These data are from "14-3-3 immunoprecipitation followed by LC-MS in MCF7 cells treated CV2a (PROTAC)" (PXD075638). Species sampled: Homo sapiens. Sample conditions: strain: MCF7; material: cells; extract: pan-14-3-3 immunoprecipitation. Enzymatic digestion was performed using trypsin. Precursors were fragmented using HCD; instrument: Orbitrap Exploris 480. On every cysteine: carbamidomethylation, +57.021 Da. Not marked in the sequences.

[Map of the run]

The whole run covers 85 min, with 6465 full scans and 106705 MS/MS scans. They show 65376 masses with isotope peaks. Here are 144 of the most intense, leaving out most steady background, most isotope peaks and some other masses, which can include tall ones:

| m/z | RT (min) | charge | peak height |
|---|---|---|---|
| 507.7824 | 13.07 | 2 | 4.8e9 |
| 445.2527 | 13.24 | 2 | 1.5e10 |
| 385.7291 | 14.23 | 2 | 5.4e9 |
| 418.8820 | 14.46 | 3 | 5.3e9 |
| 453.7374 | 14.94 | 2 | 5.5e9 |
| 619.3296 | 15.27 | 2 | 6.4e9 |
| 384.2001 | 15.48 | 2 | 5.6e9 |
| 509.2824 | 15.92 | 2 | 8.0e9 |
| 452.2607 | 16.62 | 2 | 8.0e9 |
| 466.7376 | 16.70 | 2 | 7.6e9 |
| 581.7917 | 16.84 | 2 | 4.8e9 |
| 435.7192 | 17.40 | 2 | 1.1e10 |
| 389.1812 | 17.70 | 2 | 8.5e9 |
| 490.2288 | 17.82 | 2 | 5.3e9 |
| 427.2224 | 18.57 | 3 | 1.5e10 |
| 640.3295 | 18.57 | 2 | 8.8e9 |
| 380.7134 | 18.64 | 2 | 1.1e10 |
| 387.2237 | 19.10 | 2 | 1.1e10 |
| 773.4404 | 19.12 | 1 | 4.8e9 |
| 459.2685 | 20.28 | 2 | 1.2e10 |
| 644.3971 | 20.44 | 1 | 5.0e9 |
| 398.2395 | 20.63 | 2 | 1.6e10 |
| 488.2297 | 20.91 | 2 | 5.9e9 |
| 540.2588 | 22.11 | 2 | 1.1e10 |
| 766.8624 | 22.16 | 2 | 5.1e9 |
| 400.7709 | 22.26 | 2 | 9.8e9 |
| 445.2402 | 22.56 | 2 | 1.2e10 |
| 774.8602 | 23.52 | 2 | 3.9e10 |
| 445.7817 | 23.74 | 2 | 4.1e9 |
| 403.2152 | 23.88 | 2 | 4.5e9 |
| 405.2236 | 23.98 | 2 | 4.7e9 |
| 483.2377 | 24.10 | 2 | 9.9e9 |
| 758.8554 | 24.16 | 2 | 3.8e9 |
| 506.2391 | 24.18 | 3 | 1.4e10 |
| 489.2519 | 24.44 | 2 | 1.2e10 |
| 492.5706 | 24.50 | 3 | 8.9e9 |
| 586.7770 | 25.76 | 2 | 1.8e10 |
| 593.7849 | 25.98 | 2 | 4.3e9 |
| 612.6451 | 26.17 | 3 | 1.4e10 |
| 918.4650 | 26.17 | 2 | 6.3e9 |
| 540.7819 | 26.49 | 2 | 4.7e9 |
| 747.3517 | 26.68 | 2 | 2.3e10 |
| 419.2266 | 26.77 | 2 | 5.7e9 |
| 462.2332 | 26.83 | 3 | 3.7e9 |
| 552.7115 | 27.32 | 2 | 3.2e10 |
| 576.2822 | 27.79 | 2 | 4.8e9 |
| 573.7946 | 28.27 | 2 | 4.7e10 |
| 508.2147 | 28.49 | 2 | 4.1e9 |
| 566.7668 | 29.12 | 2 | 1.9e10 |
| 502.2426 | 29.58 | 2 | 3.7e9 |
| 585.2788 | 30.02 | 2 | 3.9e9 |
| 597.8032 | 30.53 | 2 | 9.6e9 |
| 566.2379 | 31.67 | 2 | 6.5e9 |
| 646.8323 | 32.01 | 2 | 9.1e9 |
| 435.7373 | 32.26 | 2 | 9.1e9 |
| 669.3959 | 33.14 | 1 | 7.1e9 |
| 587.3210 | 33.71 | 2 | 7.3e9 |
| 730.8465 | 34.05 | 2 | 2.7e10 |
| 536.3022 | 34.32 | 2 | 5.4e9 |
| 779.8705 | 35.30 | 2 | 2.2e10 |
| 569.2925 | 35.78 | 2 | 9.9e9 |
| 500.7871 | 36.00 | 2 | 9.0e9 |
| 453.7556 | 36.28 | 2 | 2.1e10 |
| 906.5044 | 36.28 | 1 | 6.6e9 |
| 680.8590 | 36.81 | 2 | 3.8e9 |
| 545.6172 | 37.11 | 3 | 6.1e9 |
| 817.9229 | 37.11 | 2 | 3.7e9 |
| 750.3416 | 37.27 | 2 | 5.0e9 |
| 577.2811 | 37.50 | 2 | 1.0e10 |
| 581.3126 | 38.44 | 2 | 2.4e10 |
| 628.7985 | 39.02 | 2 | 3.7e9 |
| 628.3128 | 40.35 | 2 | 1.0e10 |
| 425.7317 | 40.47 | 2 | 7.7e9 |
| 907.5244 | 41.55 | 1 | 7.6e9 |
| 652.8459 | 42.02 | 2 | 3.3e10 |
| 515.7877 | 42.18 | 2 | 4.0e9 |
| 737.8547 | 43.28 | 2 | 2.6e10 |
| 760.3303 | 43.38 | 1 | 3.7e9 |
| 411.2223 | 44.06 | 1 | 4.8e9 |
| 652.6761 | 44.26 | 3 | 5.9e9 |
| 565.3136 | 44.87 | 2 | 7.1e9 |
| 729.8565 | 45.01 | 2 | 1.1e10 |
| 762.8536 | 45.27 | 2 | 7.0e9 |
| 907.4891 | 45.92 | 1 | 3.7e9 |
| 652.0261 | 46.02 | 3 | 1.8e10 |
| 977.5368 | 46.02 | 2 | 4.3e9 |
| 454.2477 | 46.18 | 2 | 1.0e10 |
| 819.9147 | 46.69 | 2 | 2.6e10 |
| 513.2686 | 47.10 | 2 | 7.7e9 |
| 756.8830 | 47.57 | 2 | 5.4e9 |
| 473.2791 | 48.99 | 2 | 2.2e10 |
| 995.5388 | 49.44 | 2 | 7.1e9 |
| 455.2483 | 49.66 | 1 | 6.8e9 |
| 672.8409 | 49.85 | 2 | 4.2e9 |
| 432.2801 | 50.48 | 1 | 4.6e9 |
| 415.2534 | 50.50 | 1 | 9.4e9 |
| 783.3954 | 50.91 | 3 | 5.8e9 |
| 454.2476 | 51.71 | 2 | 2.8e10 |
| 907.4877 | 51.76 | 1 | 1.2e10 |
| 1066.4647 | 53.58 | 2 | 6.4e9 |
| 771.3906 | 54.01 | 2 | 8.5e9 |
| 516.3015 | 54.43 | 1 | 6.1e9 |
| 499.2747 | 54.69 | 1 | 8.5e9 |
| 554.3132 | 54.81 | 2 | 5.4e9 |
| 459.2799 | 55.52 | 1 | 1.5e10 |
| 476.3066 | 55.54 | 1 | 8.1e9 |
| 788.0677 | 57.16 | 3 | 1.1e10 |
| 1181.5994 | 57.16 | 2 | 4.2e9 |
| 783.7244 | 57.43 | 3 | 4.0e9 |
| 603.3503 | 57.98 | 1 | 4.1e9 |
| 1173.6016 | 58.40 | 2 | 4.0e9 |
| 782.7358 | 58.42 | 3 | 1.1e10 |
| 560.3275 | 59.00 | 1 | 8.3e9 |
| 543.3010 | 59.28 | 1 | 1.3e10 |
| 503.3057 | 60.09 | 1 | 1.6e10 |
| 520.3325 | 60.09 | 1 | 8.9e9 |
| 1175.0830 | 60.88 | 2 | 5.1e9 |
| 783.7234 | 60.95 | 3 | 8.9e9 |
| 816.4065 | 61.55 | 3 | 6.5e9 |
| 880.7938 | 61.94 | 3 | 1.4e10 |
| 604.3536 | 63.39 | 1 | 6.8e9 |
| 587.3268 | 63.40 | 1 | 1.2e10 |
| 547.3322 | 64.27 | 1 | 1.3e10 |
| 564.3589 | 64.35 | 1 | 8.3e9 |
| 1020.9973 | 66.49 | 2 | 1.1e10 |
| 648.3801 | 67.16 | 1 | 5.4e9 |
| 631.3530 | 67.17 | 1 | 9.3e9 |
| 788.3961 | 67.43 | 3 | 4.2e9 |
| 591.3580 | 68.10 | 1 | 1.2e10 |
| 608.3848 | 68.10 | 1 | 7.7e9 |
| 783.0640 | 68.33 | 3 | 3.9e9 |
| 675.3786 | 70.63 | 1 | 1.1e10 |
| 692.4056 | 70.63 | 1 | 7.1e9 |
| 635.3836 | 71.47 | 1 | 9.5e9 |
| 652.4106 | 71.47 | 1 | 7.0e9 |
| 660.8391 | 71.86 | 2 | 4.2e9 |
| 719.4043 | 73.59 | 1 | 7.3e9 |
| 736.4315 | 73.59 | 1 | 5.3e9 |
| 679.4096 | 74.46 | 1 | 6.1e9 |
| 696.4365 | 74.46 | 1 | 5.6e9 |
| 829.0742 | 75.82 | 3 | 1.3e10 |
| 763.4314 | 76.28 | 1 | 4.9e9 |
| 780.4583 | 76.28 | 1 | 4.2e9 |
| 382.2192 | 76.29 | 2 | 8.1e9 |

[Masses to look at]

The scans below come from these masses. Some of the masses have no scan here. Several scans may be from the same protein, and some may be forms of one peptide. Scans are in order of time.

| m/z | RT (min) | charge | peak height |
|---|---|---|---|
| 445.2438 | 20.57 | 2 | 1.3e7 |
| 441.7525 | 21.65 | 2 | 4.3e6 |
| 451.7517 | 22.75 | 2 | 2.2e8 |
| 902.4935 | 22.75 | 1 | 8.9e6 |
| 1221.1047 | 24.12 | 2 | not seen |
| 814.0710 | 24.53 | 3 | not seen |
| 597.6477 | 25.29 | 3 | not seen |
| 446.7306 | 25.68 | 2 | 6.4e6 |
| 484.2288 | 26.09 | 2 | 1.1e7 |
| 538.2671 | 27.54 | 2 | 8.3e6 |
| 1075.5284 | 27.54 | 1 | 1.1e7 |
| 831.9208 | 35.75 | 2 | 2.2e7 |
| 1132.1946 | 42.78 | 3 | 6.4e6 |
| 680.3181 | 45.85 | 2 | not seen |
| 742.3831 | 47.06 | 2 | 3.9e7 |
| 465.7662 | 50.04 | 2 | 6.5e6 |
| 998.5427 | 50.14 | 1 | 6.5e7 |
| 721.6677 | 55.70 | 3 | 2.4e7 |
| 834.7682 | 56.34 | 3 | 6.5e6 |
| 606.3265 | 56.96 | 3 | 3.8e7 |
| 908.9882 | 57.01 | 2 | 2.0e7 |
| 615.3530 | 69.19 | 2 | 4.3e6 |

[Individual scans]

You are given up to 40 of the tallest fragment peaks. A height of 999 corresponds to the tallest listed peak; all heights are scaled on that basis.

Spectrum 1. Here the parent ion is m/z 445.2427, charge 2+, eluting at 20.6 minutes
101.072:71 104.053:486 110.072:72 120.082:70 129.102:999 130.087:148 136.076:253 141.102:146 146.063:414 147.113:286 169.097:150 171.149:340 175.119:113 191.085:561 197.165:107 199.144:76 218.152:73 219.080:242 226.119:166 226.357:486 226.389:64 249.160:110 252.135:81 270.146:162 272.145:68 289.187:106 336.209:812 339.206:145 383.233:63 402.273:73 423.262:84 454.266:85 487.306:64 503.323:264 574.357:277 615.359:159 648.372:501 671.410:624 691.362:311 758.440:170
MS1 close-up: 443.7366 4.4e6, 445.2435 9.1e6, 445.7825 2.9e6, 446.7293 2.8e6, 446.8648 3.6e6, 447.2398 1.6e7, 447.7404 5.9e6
Likeliest peptide: MSPATIAAK (confident, 99%)
From: Protein MTSS 2 (MTSS2, Q765P7)
Marked peaks: 147.113 (y1) | 218.152 (y2) | 289.187 (y3) | 402.273 (y4) | 503.323 (y5) | 574.357 (y6) | 671.410 (y7) | 336.209 (y7 2+) | 758.440 (y8) | 219.080 (b2) | 129.102 (y1-H2O) | 130.087 (y1-NH3) | 191.085 (a2) | 141.102 (internal PA-CO) | 169.097 (internal PA) | 252.135 (internal PAT-H2O) | 270.146 (internal PAT) | 454.266 (internal PATIA) | 104.053 (Imm-M)

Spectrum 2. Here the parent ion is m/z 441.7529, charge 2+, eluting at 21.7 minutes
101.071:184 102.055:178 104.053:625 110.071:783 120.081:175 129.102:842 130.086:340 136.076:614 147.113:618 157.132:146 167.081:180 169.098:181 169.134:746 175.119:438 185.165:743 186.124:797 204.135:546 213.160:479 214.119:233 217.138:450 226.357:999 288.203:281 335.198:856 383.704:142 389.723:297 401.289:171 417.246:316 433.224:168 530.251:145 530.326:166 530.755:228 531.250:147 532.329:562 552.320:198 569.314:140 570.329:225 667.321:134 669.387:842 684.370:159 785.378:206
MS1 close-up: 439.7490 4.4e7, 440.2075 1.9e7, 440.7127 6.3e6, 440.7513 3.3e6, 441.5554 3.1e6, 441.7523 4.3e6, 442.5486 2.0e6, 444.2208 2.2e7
Likeliest peptide: NVHMLLR (confident, 99%)
From: Trafficking protein particle complex subunit 10 (TRAPPC10, P48553)
Marked peaks: 175.119 (y1) | 288.203 (y2) | 401.289 (y3) | 532.329 (y4) | 669.387 (y5) | 335.198 (y5 2+) | 214.119 (b2) | 186.124 (a2) | 104.053 (Imm-M) | 110.071 (Imm-H)

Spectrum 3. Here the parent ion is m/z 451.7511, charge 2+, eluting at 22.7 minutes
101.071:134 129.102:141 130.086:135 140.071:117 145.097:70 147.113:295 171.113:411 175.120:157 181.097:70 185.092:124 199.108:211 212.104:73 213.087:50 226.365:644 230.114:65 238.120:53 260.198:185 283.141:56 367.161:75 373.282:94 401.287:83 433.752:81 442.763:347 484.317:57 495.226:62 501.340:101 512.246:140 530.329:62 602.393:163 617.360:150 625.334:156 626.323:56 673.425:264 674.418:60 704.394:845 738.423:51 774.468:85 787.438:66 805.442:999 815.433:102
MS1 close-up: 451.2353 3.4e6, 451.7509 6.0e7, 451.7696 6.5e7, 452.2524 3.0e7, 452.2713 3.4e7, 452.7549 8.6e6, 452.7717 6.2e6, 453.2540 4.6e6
Likeliest peptide: PTSSELLR (confident, 99%)
From: Protein FAM83B (FAM83B, Q5T0W9)
Marked peaks: 175.120 (y1) | 401.287 (y3) | 530.329 (y4) | 617.360 (y5) | 704.394 (y6) | 805.442 (y7) | 199.108 (b2) | 787.438 (y7-H2O) | 181.097 (b2-H2O) | 171.113 (a2)

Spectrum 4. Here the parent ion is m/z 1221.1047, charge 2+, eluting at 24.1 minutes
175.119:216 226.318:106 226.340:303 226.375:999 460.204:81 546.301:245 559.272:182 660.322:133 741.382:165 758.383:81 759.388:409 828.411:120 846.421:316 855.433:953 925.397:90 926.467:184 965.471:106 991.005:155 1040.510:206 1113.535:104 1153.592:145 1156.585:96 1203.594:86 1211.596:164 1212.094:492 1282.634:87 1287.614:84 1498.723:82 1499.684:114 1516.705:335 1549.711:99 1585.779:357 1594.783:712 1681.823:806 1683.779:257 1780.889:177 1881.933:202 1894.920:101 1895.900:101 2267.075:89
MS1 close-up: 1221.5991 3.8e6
Likeliest peptide: SKEDVTVSPSQEINAPPDENKR with an M+1 precursor (confident, 99%)
From: Protein FAM83B (FAM83B, Q5T0W9)
Marked peaks: 175.119 (y1) | 546.301 (y4) | 758.383 (y6) | 855.433 (y7) | 926.467 (y8) | 1040.510 (y9) | 1153.592 (y10) | 1282.634 (y11) | 1594.783 (y14) | 1681.823 (y15) | 1780.889 (y16) | 1881.933 (y17) | 991.005 (y18 2+) | 460.204 (b4) | 559.272 (b5) | 660.322 (b6) | 759.388 (b7) | 846.421 (b8) | 1287.614 (b12) | 1585.779 (b15) | 1894.920 (b18) | 741.382 (b7-H2O) | 828.411 (b8-H2O) | 1211.596 (p-H2O 2+) | 1212.094 (p-NH3 2+)

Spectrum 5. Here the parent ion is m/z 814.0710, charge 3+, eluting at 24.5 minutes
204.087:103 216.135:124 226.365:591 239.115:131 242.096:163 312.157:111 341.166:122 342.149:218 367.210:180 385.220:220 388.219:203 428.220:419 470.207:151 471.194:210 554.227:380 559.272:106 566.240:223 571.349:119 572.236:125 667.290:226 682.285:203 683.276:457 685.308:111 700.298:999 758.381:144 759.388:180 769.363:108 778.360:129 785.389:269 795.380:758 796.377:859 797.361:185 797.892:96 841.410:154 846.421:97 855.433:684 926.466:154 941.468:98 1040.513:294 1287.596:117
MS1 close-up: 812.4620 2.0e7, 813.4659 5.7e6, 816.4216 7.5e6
Likeliest peptide: SKEDVTVSPSQEINAPPDENKR (fairly confident, 90%)
From: Protein FAM83B (FAM83B, Q5T0W9)
Marked peaks: 758.381 (y6) | 855.433 (y7) | 428.220 (y7 2+) | 926.466 (y8) | 1040.513 (y9) | 797.892 (y14 2+) | 841.410 (y15 2+) | 941.468 (y17 2+) | 216.135 (b2) | 559.272 (b5) | 759.388 (b7) | 846.421 (b8) | 1287.596 (b12)

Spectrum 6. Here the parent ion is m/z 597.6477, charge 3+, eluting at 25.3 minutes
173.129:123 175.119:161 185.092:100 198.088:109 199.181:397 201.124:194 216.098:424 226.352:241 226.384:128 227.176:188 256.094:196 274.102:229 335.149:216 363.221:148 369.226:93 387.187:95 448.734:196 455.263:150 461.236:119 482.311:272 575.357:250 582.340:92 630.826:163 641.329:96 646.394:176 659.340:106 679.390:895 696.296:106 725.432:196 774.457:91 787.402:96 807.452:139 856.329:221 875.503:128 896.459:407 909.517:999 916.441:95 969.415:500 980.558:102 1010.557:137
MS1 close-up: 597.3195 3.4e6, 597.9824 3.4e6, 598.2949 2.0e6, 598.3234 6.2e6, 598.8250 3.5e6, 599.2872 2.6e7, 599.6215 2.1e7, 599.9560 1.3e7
Likeliest peptide: KSTGSPTQETQAPFIAK (fairly confident, 90%)
From: a variant or close relative of Zinc finger protein 185 (ZNF185, O15231)
Marked peaks: 575.357 (y5) | 646.394 (y6) | 774.457 (y7) | 875.503 (y8) | 461.236 (b5) | 659.340 (b7) | 787.402 (b8) | 916.441 (b9) | 201.124 (y2-NH3) | 641.329 (b7-H2O)

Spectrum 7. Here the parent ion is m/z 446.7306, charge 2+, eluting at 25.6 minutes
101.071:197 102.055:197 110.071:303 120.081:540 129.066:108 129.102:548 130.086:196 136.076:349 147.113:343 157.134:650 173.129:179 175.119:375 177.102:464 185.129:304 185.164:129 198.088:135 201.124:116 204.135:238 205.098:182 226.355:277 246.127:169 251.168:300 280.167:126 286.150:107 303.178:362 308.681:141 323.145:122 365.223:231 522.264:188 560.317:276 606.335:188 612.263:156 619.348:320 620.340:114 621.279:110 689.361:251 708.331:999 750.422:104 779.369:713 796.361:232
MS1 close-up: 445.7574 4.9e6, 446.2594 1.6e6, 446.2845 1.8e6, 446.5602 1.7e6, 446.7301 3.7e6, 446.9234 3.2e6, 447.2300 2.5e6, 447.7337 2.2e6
Likeliest peptide: LAGEEAFR (fairly confident, 95%)
From: Zinc finger protein 185 (ZNF185, O15231)
Marked peaks: 175.119 (y1) | 522.264 (y4) | 708.331 (y6) | 779.369 (y7) | 185.129 (b2) | 157.134 (a2) | 102.055 (Imm-E) | 120.081 (Imm-F)

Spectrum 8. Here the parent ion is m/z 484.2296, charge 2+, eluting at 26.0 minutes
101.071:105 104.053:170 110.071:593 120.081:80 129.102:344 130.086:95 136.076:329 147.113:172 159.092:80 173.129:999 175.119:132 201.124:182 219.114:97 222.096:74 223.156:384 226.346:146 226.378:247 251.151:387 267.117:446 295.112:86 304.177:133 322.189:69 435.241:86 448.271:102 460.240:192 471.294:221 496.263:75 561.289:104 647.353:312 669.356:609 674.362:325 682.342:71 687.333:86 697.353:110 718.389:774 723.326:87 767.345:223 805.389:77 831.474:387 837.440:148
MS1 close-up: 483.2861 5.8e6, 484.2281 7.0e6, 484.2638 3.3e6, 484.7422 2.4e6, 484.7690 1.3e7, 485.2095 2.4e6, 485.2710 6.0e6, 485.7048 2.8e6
Likeliest peptide: unassigned

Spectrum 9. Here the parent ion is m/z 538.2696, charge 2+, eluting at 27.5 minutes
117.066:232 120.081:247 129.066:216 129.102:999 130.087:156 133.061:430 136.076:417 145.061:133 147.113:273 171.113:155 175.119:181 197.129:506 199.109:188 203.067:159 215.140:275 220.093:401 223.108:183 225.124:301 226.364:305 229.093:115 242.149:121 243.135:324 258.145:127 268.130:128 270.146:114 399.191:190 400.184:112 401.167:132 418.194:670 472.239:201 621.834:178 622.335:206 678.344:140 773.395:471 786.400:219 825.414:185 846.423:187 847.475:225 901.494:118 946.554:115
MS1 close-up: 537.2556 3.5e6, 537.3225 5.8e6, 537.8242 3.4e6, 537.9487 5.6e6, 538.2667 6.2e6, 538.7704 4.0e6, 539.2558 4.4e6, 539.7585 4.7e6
Likeliest peptide: IESSIQPTSN (fairly confident, 85%)
From: Protein FAM83B (FAM83B, Q5T0W9)
Marked peaks: 133.061 (y1) | 220.093 (y2) | 418.194 (y4) | 243.135 (b2) | 203.067 (y2-NH3) | 400.184 (y4-H2O) | 401.167 (y4-NH3) | 225.124 (b2-H2O) | 399.191 (b4-H2O) | 215.140 (a2)

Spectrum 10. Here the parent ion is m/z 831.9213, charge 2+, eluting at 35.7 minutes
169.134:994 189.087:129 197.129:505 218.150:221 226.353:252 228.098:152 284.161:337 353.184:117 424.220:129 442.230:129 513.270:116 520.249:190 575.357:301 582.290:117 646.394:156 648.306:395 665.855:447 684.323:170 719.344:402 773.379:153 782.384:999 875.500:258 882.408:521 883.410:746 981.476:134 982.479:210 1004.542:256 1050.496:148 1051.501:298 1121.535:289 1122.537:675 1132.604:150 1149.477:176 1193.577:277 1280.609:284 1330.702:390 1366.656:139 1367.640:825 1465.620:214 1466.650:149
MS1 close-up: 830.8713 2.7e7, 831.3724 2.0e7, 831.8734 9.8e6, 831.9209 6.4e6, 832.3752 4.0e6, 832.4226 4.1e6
Against scan 6, this peptide measures about 128.09 Da lighter. Shared peaks include scan 6's y5, y6 and y8.
Likeliest peptide: STGSPTQETQAPFIAK (confident, 99%)
From: a variant or close relative of Zinc finger protein 185 (ZNF185, O15231)
Marked peaks: 218.150 (y2) | 575.357 (y5) | 646.394 (y6) | 875.500 (y8) | 1004.542 (y9) | 1132.604 (y10) | 1330.702 (y12) | 665.855 (y12 2+) | 189.087 (b2) | 228.098 (b3-H2O)

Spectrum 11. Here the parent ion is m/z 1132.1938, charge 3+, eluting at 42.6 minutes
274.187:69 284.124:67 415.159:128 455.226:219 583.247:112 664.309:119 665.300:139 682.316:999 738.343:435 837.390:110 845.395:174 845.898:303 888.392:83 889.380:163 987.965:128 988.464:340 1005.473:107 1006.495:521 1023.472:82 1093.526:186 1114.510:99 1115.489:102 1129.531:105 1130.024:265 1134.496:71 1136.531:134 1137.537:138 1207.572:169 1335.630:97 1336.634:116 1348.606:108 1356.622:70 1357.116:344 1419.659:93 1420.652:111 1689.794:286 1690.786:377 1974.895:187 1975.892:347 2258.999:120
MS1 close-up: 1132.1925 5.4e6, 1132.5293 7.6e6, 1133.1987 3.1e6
Likeliest peptide: GGQGDPAVPTQQPADPSTPEQQNSPSGSEQFVR with an M+1 precursor (fairly confident, 90%)
From: Zinc finger protein 185 (ZNF185, O15231)
Marked peaks: 274.187 (y2) | 455.226 (y8 2+) | 1006.495 (y9) | 1093.526 (y10) | 1207.572 (y11) | 1335.630 (y12) | 1689.794 (y15) | 845.395 (y15 2+) | 1974.895 (y18) | 987.965 (y18 2+) | 1129.531 (y21 2+) | 1356.622 (y25 2+) | 415.159 (b5) | 583.247 (b7) | 682.316 (b8) | 1136.531 (b12) | 1419.659 (b15) | 664.309 (b8-H2O) | 665.300 (b8-NH3) | 284.124 (internal DPA) | 845.898 (y15 2+ isotope) | 988.464 (y18 2+ isotope) | 1130.024 (y21 2+ isotope) | 1137.537 (b12 isotope) | 1336.634 (y12 isotope) | 1357.116 (y25 2+ isotope) | 1420.652 (b15 isotope) | 1690.786 (y15 isotope) | 1975.892 (y18 isotope)

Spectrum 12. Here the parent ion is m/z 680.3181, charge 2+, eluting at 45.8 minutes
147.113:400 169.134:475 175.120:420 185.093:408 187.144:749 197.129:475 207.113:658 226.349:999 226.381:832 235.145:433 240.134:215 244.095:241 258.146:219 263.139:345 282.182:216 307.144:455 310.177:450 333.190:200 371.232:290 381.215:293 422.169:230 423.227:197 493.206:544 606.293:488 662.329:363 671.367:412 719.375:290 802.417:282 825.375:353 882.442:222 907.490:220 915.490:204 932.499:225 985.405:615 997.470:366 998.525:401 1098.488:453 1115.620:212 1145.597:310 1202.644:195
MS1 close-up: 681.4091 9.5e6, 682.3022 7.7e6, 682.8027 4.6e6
Likeliest peptide: AYQDYILADCK (confident, 99%)
From: SHC SH2 domain-binding protein 1 (SHCBP1, Q8NEM2)
Marked peaks: 147.113 (y1) | 307.144 (y2) | 422.169 (y3) | 493.206 (y4) | 606.293 (y5) | 719.375 (y6) | 882.442 (y7) | 997.470 (y8) | 207.113 (a2)

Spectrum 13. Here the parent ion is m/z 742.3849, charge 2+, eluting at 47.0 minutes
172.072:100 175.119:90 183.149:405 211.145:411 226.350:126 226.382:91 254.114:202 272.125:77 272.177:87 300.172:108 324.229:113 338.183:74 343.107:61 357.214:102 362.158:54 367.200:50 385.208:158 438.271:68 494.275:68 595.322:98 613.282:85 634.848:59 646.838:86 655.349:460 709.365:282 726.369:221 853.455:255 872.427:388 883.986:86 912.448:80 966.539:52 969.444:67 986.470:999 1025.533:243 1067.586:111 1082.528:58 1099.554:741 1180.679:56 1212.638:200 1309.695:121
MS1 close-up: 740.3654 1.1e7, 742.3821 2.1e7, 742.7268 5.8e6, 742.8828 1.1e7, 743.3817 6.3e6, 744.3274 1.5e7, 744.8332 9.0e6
Likeliest peptide: SSPLLNYNTGVYR (confident, 99%)
From: Protein FAM83B (FAM83B, Q5T0W9)
Marked peaks: 175.119 (y1) | 338.183 (y2) | 494.275 (y4) | 595.322 (y5) | 709.365 (y6) | 872.427 (y7) | 986.470 (y8) | 1099.554 (y9) | 1212.638 (y10) | 1309.695 (y11) | 655.349 (y11 2+) | 272.125 (b3) | 385.208 (b4) | 969.444 (y8-NH3) | 1082.528 (y9-NH3) | 646.838 (y11-NH3 2+) | 254.114 (b3-H2O) | 367.200 (b4-H2O) | 357.214 (a4) | 183.149 (internal PL-CO) | 211.145 (internal PL) | 324.229 (internal PLL) | 438.271 (internal PLLN)
Probable co-eluting peptide: GNMGVSSGLELLTLPHGHHLR (3+, m/z 742.39): 172.072 (b2) | 853.455 (y7) | 966.539 (y8) | 1067.586 (y9) | 1180.679 (y10)

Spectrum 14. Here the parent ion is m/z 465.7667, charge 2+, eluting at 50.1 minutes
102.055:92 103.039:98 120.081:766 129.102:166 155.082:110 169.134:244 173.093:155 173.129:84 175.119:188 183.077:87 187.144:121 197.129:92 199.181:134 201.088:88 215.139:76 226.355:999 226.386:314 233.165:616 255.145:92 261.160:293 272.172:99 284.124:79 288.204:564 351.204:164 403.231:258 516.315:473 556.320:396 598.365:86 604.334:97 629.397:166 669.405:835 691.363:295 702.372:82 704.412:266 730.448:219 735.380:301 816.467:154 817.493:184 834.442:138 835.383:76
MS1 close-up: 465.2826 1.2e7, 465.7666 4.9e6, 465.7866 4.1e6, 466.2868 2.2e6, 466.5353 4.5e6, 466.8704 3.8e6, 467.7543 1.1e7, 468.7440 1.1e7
Likeliest peptide: EATLLDLR (confident, 99%)
From: Trafficking protein particle complex subunit 10 (TRAPPC10, P48553)
Marked peaks: 175.119 (y1) | 288.204 (y2) | 403.231 (y3) | 516.315 (y4) | 629.397 (y5) | 730.448 (y6) | 201.088 (b2) | 183.077 (b2-H2O) | 284.124 (b3-H2O) | 102.055 (a1) | 173.093 (a2)

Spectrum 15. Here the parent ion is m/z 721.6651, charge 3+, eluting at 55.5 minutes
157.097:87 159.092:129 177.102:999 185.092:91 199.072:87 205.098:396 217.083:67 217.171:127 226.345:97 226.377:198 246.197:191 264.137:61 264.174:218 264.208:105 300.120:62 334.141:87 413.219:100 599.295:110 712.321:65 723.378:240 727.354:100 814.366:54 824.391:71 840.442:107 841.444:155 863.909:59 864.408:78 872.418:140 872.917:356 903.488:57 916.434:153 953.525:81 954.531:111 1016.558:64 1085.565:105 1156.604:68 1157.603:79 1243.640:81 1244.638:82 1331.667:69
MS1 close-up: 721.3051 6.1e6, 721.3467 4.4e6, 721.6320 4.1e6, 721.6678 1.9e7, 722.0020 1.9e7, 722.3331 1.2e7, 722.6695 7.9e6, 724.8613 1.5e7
Likeliest peptide: GFESPSDNSSAMLLQWHEK (fairly confident, 90%)
From: Actin-related protein 2/3 complex subunit 5 (ARPC5, O15511)
Marked peaks: 413.219 (y3) | 599.295 (y4) | 727.354 (y5) | 840.442 (y6) | 953.525 (y7) | 205.098 (b2) | 334.141 (b3) | 177.102 (a2) | 300.120 (internal PSD) | 159.092 (Imm-W)

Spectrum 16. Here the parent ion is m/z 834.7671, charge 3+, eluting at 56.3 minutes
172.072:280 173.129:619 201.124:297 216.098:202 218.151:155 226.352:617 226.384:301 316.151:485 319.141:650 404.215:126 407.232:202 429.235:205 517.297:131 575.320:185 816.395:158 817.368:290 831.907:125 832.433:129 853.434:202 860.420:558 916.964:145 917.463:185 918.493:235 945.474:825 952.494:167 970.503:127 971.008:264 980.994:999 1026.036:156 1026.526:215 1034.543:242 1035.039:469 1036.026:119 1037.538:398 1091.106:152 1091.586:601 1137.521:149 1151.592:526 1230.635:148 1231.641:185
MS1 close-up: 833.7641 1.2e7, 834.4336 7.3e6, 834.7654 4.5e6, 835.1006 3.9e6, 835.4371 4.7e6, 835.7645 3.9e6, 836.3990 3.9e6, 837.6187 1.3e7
Likeliest peptide: TVDLLAGLGAERPETANTAQSPYK (fairly confident, 90%)
From: Trafficking protein particle complex subunit 10 (TRAPPC10, P48553)
Marked peaks: 407.232 (y3) | 831.907 (y15 2+) | 860.420 (y16 2+) | 916.964 (y17 2+) | 945.474 (y18 2+) | 980.994 (y19 2+) | 1037.538 (y20 2+) | 1151.592 (y22 2+) | 201.124 (b2) | 316.151 (b3) | 429.235 (b4) | 173.129 (a2) | 216.098 (internal NT) | 917.463 (y17 2+ isotope)

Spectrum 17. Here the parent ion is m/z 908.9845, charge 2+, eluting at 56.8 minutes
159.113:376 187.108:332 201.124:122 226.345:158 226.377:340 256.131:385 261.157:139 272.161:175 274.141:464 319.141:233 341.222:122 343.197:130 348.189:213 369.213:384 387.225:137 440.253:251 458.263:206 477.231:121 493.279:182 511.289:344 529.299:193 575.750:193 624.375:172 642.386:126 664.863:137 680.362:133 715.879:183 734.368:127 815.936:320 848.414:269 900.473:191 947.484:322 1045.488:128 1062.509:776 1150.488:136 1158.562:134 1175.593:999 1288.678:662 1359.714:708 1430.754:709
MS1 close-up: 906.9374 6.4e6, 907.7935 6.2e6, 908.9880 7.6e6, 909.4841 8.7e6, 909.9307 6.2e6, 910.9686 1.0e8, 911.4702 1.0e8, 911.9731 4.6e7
Likeliest peptide: SVSIAALLDVNKEESNK (confident, 99%)
From: Protein FAM83B (FAM83B, Q5T0W9)
Marked peaks: 261.157 (y2) | 348.189 (y3) | 477.231 (y4) | 734.368 (y6) | 848.414 (y7) | 947.484 (y8) | 1062.509 (y9) | 1175.593 (y10) | 1288.678 (y11) | 1359.714 (y12) | 680.362 (y12 2+) | 1430.754 (y13) | 715.879 (y13 2+) | 815.936 (y15 2+) | 187.108 (b2) | 274.141 (b3) | 387.225 (b4) | 458.263 (b5) | 529.299 (b6) | 642.386 (b7) | 1045.488 (y9-NH3) | 1158.562 (y10-NH3) | 256.131 (b3-H2O) | 369.213 (b4-H2O) | 440.253 (b5-H2O) | 511.289 (b6-H2O) | 624.375 (b7-H2O) | 159.113 (a2) | 900.473 (p-NH3 2+) | 201.124 (internal SI) | 272.161 (internal SIA) | 343.197 (internal SIAA)

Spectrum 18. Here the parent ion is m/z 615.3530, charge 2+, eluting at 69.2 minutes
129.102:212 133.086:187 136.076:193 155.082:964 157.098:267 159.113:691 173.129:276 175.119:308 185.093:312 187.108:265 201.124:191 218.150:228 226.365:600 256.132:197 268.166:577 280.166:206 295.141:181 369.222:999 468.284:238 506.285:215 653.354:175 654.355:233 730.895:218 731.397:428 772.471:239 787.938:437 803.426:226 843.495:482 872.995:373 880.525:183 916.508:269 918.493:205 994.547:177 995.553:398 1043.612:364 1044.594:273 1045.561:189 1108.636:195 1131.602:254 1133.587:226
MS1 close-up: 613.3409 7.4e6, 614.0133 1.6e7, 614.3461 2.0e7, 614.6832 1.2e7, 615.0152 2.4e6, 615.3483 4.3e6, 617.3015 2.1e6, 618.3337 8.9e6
Likeliest peptide: SVSIAALLDVNK (doubtful, 35%)
From: Protein FAM83B (FAM83B, Q5T0W9), if the peptide is right
Marked peaks: 772.471 (y7) | 843.495 (y8) | 1043.612 (y10) | 187.108 (b2) | 129.102 (y1-H2O) | 256.132 (b3-H2O) | 159.113 (a2)

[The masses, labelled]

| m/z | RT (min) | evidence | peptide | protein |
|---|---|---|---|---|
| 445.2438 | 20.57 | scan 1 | MSPATIAAK | MTSS2 |
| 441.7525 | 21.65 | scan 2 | NVHMLLR | TRAPPC10 |
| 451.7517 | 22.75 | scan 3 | PTSSELLR | FAM83B |
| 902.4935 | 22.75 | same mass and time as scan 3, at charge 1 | PTSSELLR | FAM83B |
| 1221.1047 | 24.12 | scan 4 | SKEDVTVSPSQEINAPPDENKR with an M+1 precursor | FAM83B |
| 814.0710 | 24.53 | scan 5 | SKEDVTVSPSQEINAPPDENKR | FAM83B |
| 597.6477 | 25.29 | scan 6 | KSTGSPTQETQAPFIAK | a variant or close relative of ZNF185 |
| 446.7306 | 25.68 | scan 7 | LAGEEAFR | ZNF185 |
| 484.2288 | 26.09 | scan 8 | unassigned | - |
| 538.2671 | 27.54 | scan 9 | IESSIQPTSN | FAM83B |
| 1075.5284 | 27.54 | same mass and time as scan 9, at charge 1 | IESSIQPTSN | FAM83B |
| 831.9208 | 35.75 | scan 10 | STGSPTQETQAPFIAK | a variant or close relative of ZNF185 |
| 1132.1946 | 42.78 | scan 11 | GGQGDPAVPTQQPADPSTPEQQNSPSGSEQFVR with an M+1 precursor | ZNF185 |
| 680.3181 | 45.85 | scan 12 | AYQDYILADCK | SHCBP1 |
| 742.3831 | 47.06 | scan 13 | SSPLLNYNTGVYR | FAM83B |
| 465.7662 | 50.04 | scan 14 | EATLLDLR | TRAPPC10 |
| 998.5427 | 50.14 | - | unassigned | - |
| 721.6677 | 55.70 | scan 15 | GFESPSDNSSAMLLQWHEK | ARPC5 |
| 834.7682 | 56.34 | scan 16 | TVDLLAGLGAERPETANTAQSPYK | TRAPPC10 |
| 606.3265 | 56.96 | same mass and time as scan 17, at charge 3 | SVSIAALLDVNKEESNK | FAM83B |
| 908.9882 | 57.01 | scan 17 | SVSIAALLDVNKEESNK | FAM83B |
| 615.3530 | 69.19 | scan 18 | SVSIAALLDVNK (only a guess) | FAM83B, if the peptide is right |

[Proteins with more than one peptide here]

- Scans 2, 14 and 16: 3 peptides of Trafficking protein particle complex subunit 10 (TRAPPC10, P48553). These scans cover residues 300-307, 419-442 and 698-704 of its 1259 residues.
- Scans 3, 4, 5, 9, 13 and 17: 5 peptides of Protein FAM83B (FAM83B, Q5T0W9). These scans cover residues 737-753, 845-866, 918-925, 943-952 and 975-987 of its 1011 residues. Scan 18 may belong here too.
- Scans 6, 7, 10 and 11: 4 peptides of Zinc finger protein 185 (ZNF185, O15231) or of its close relatives.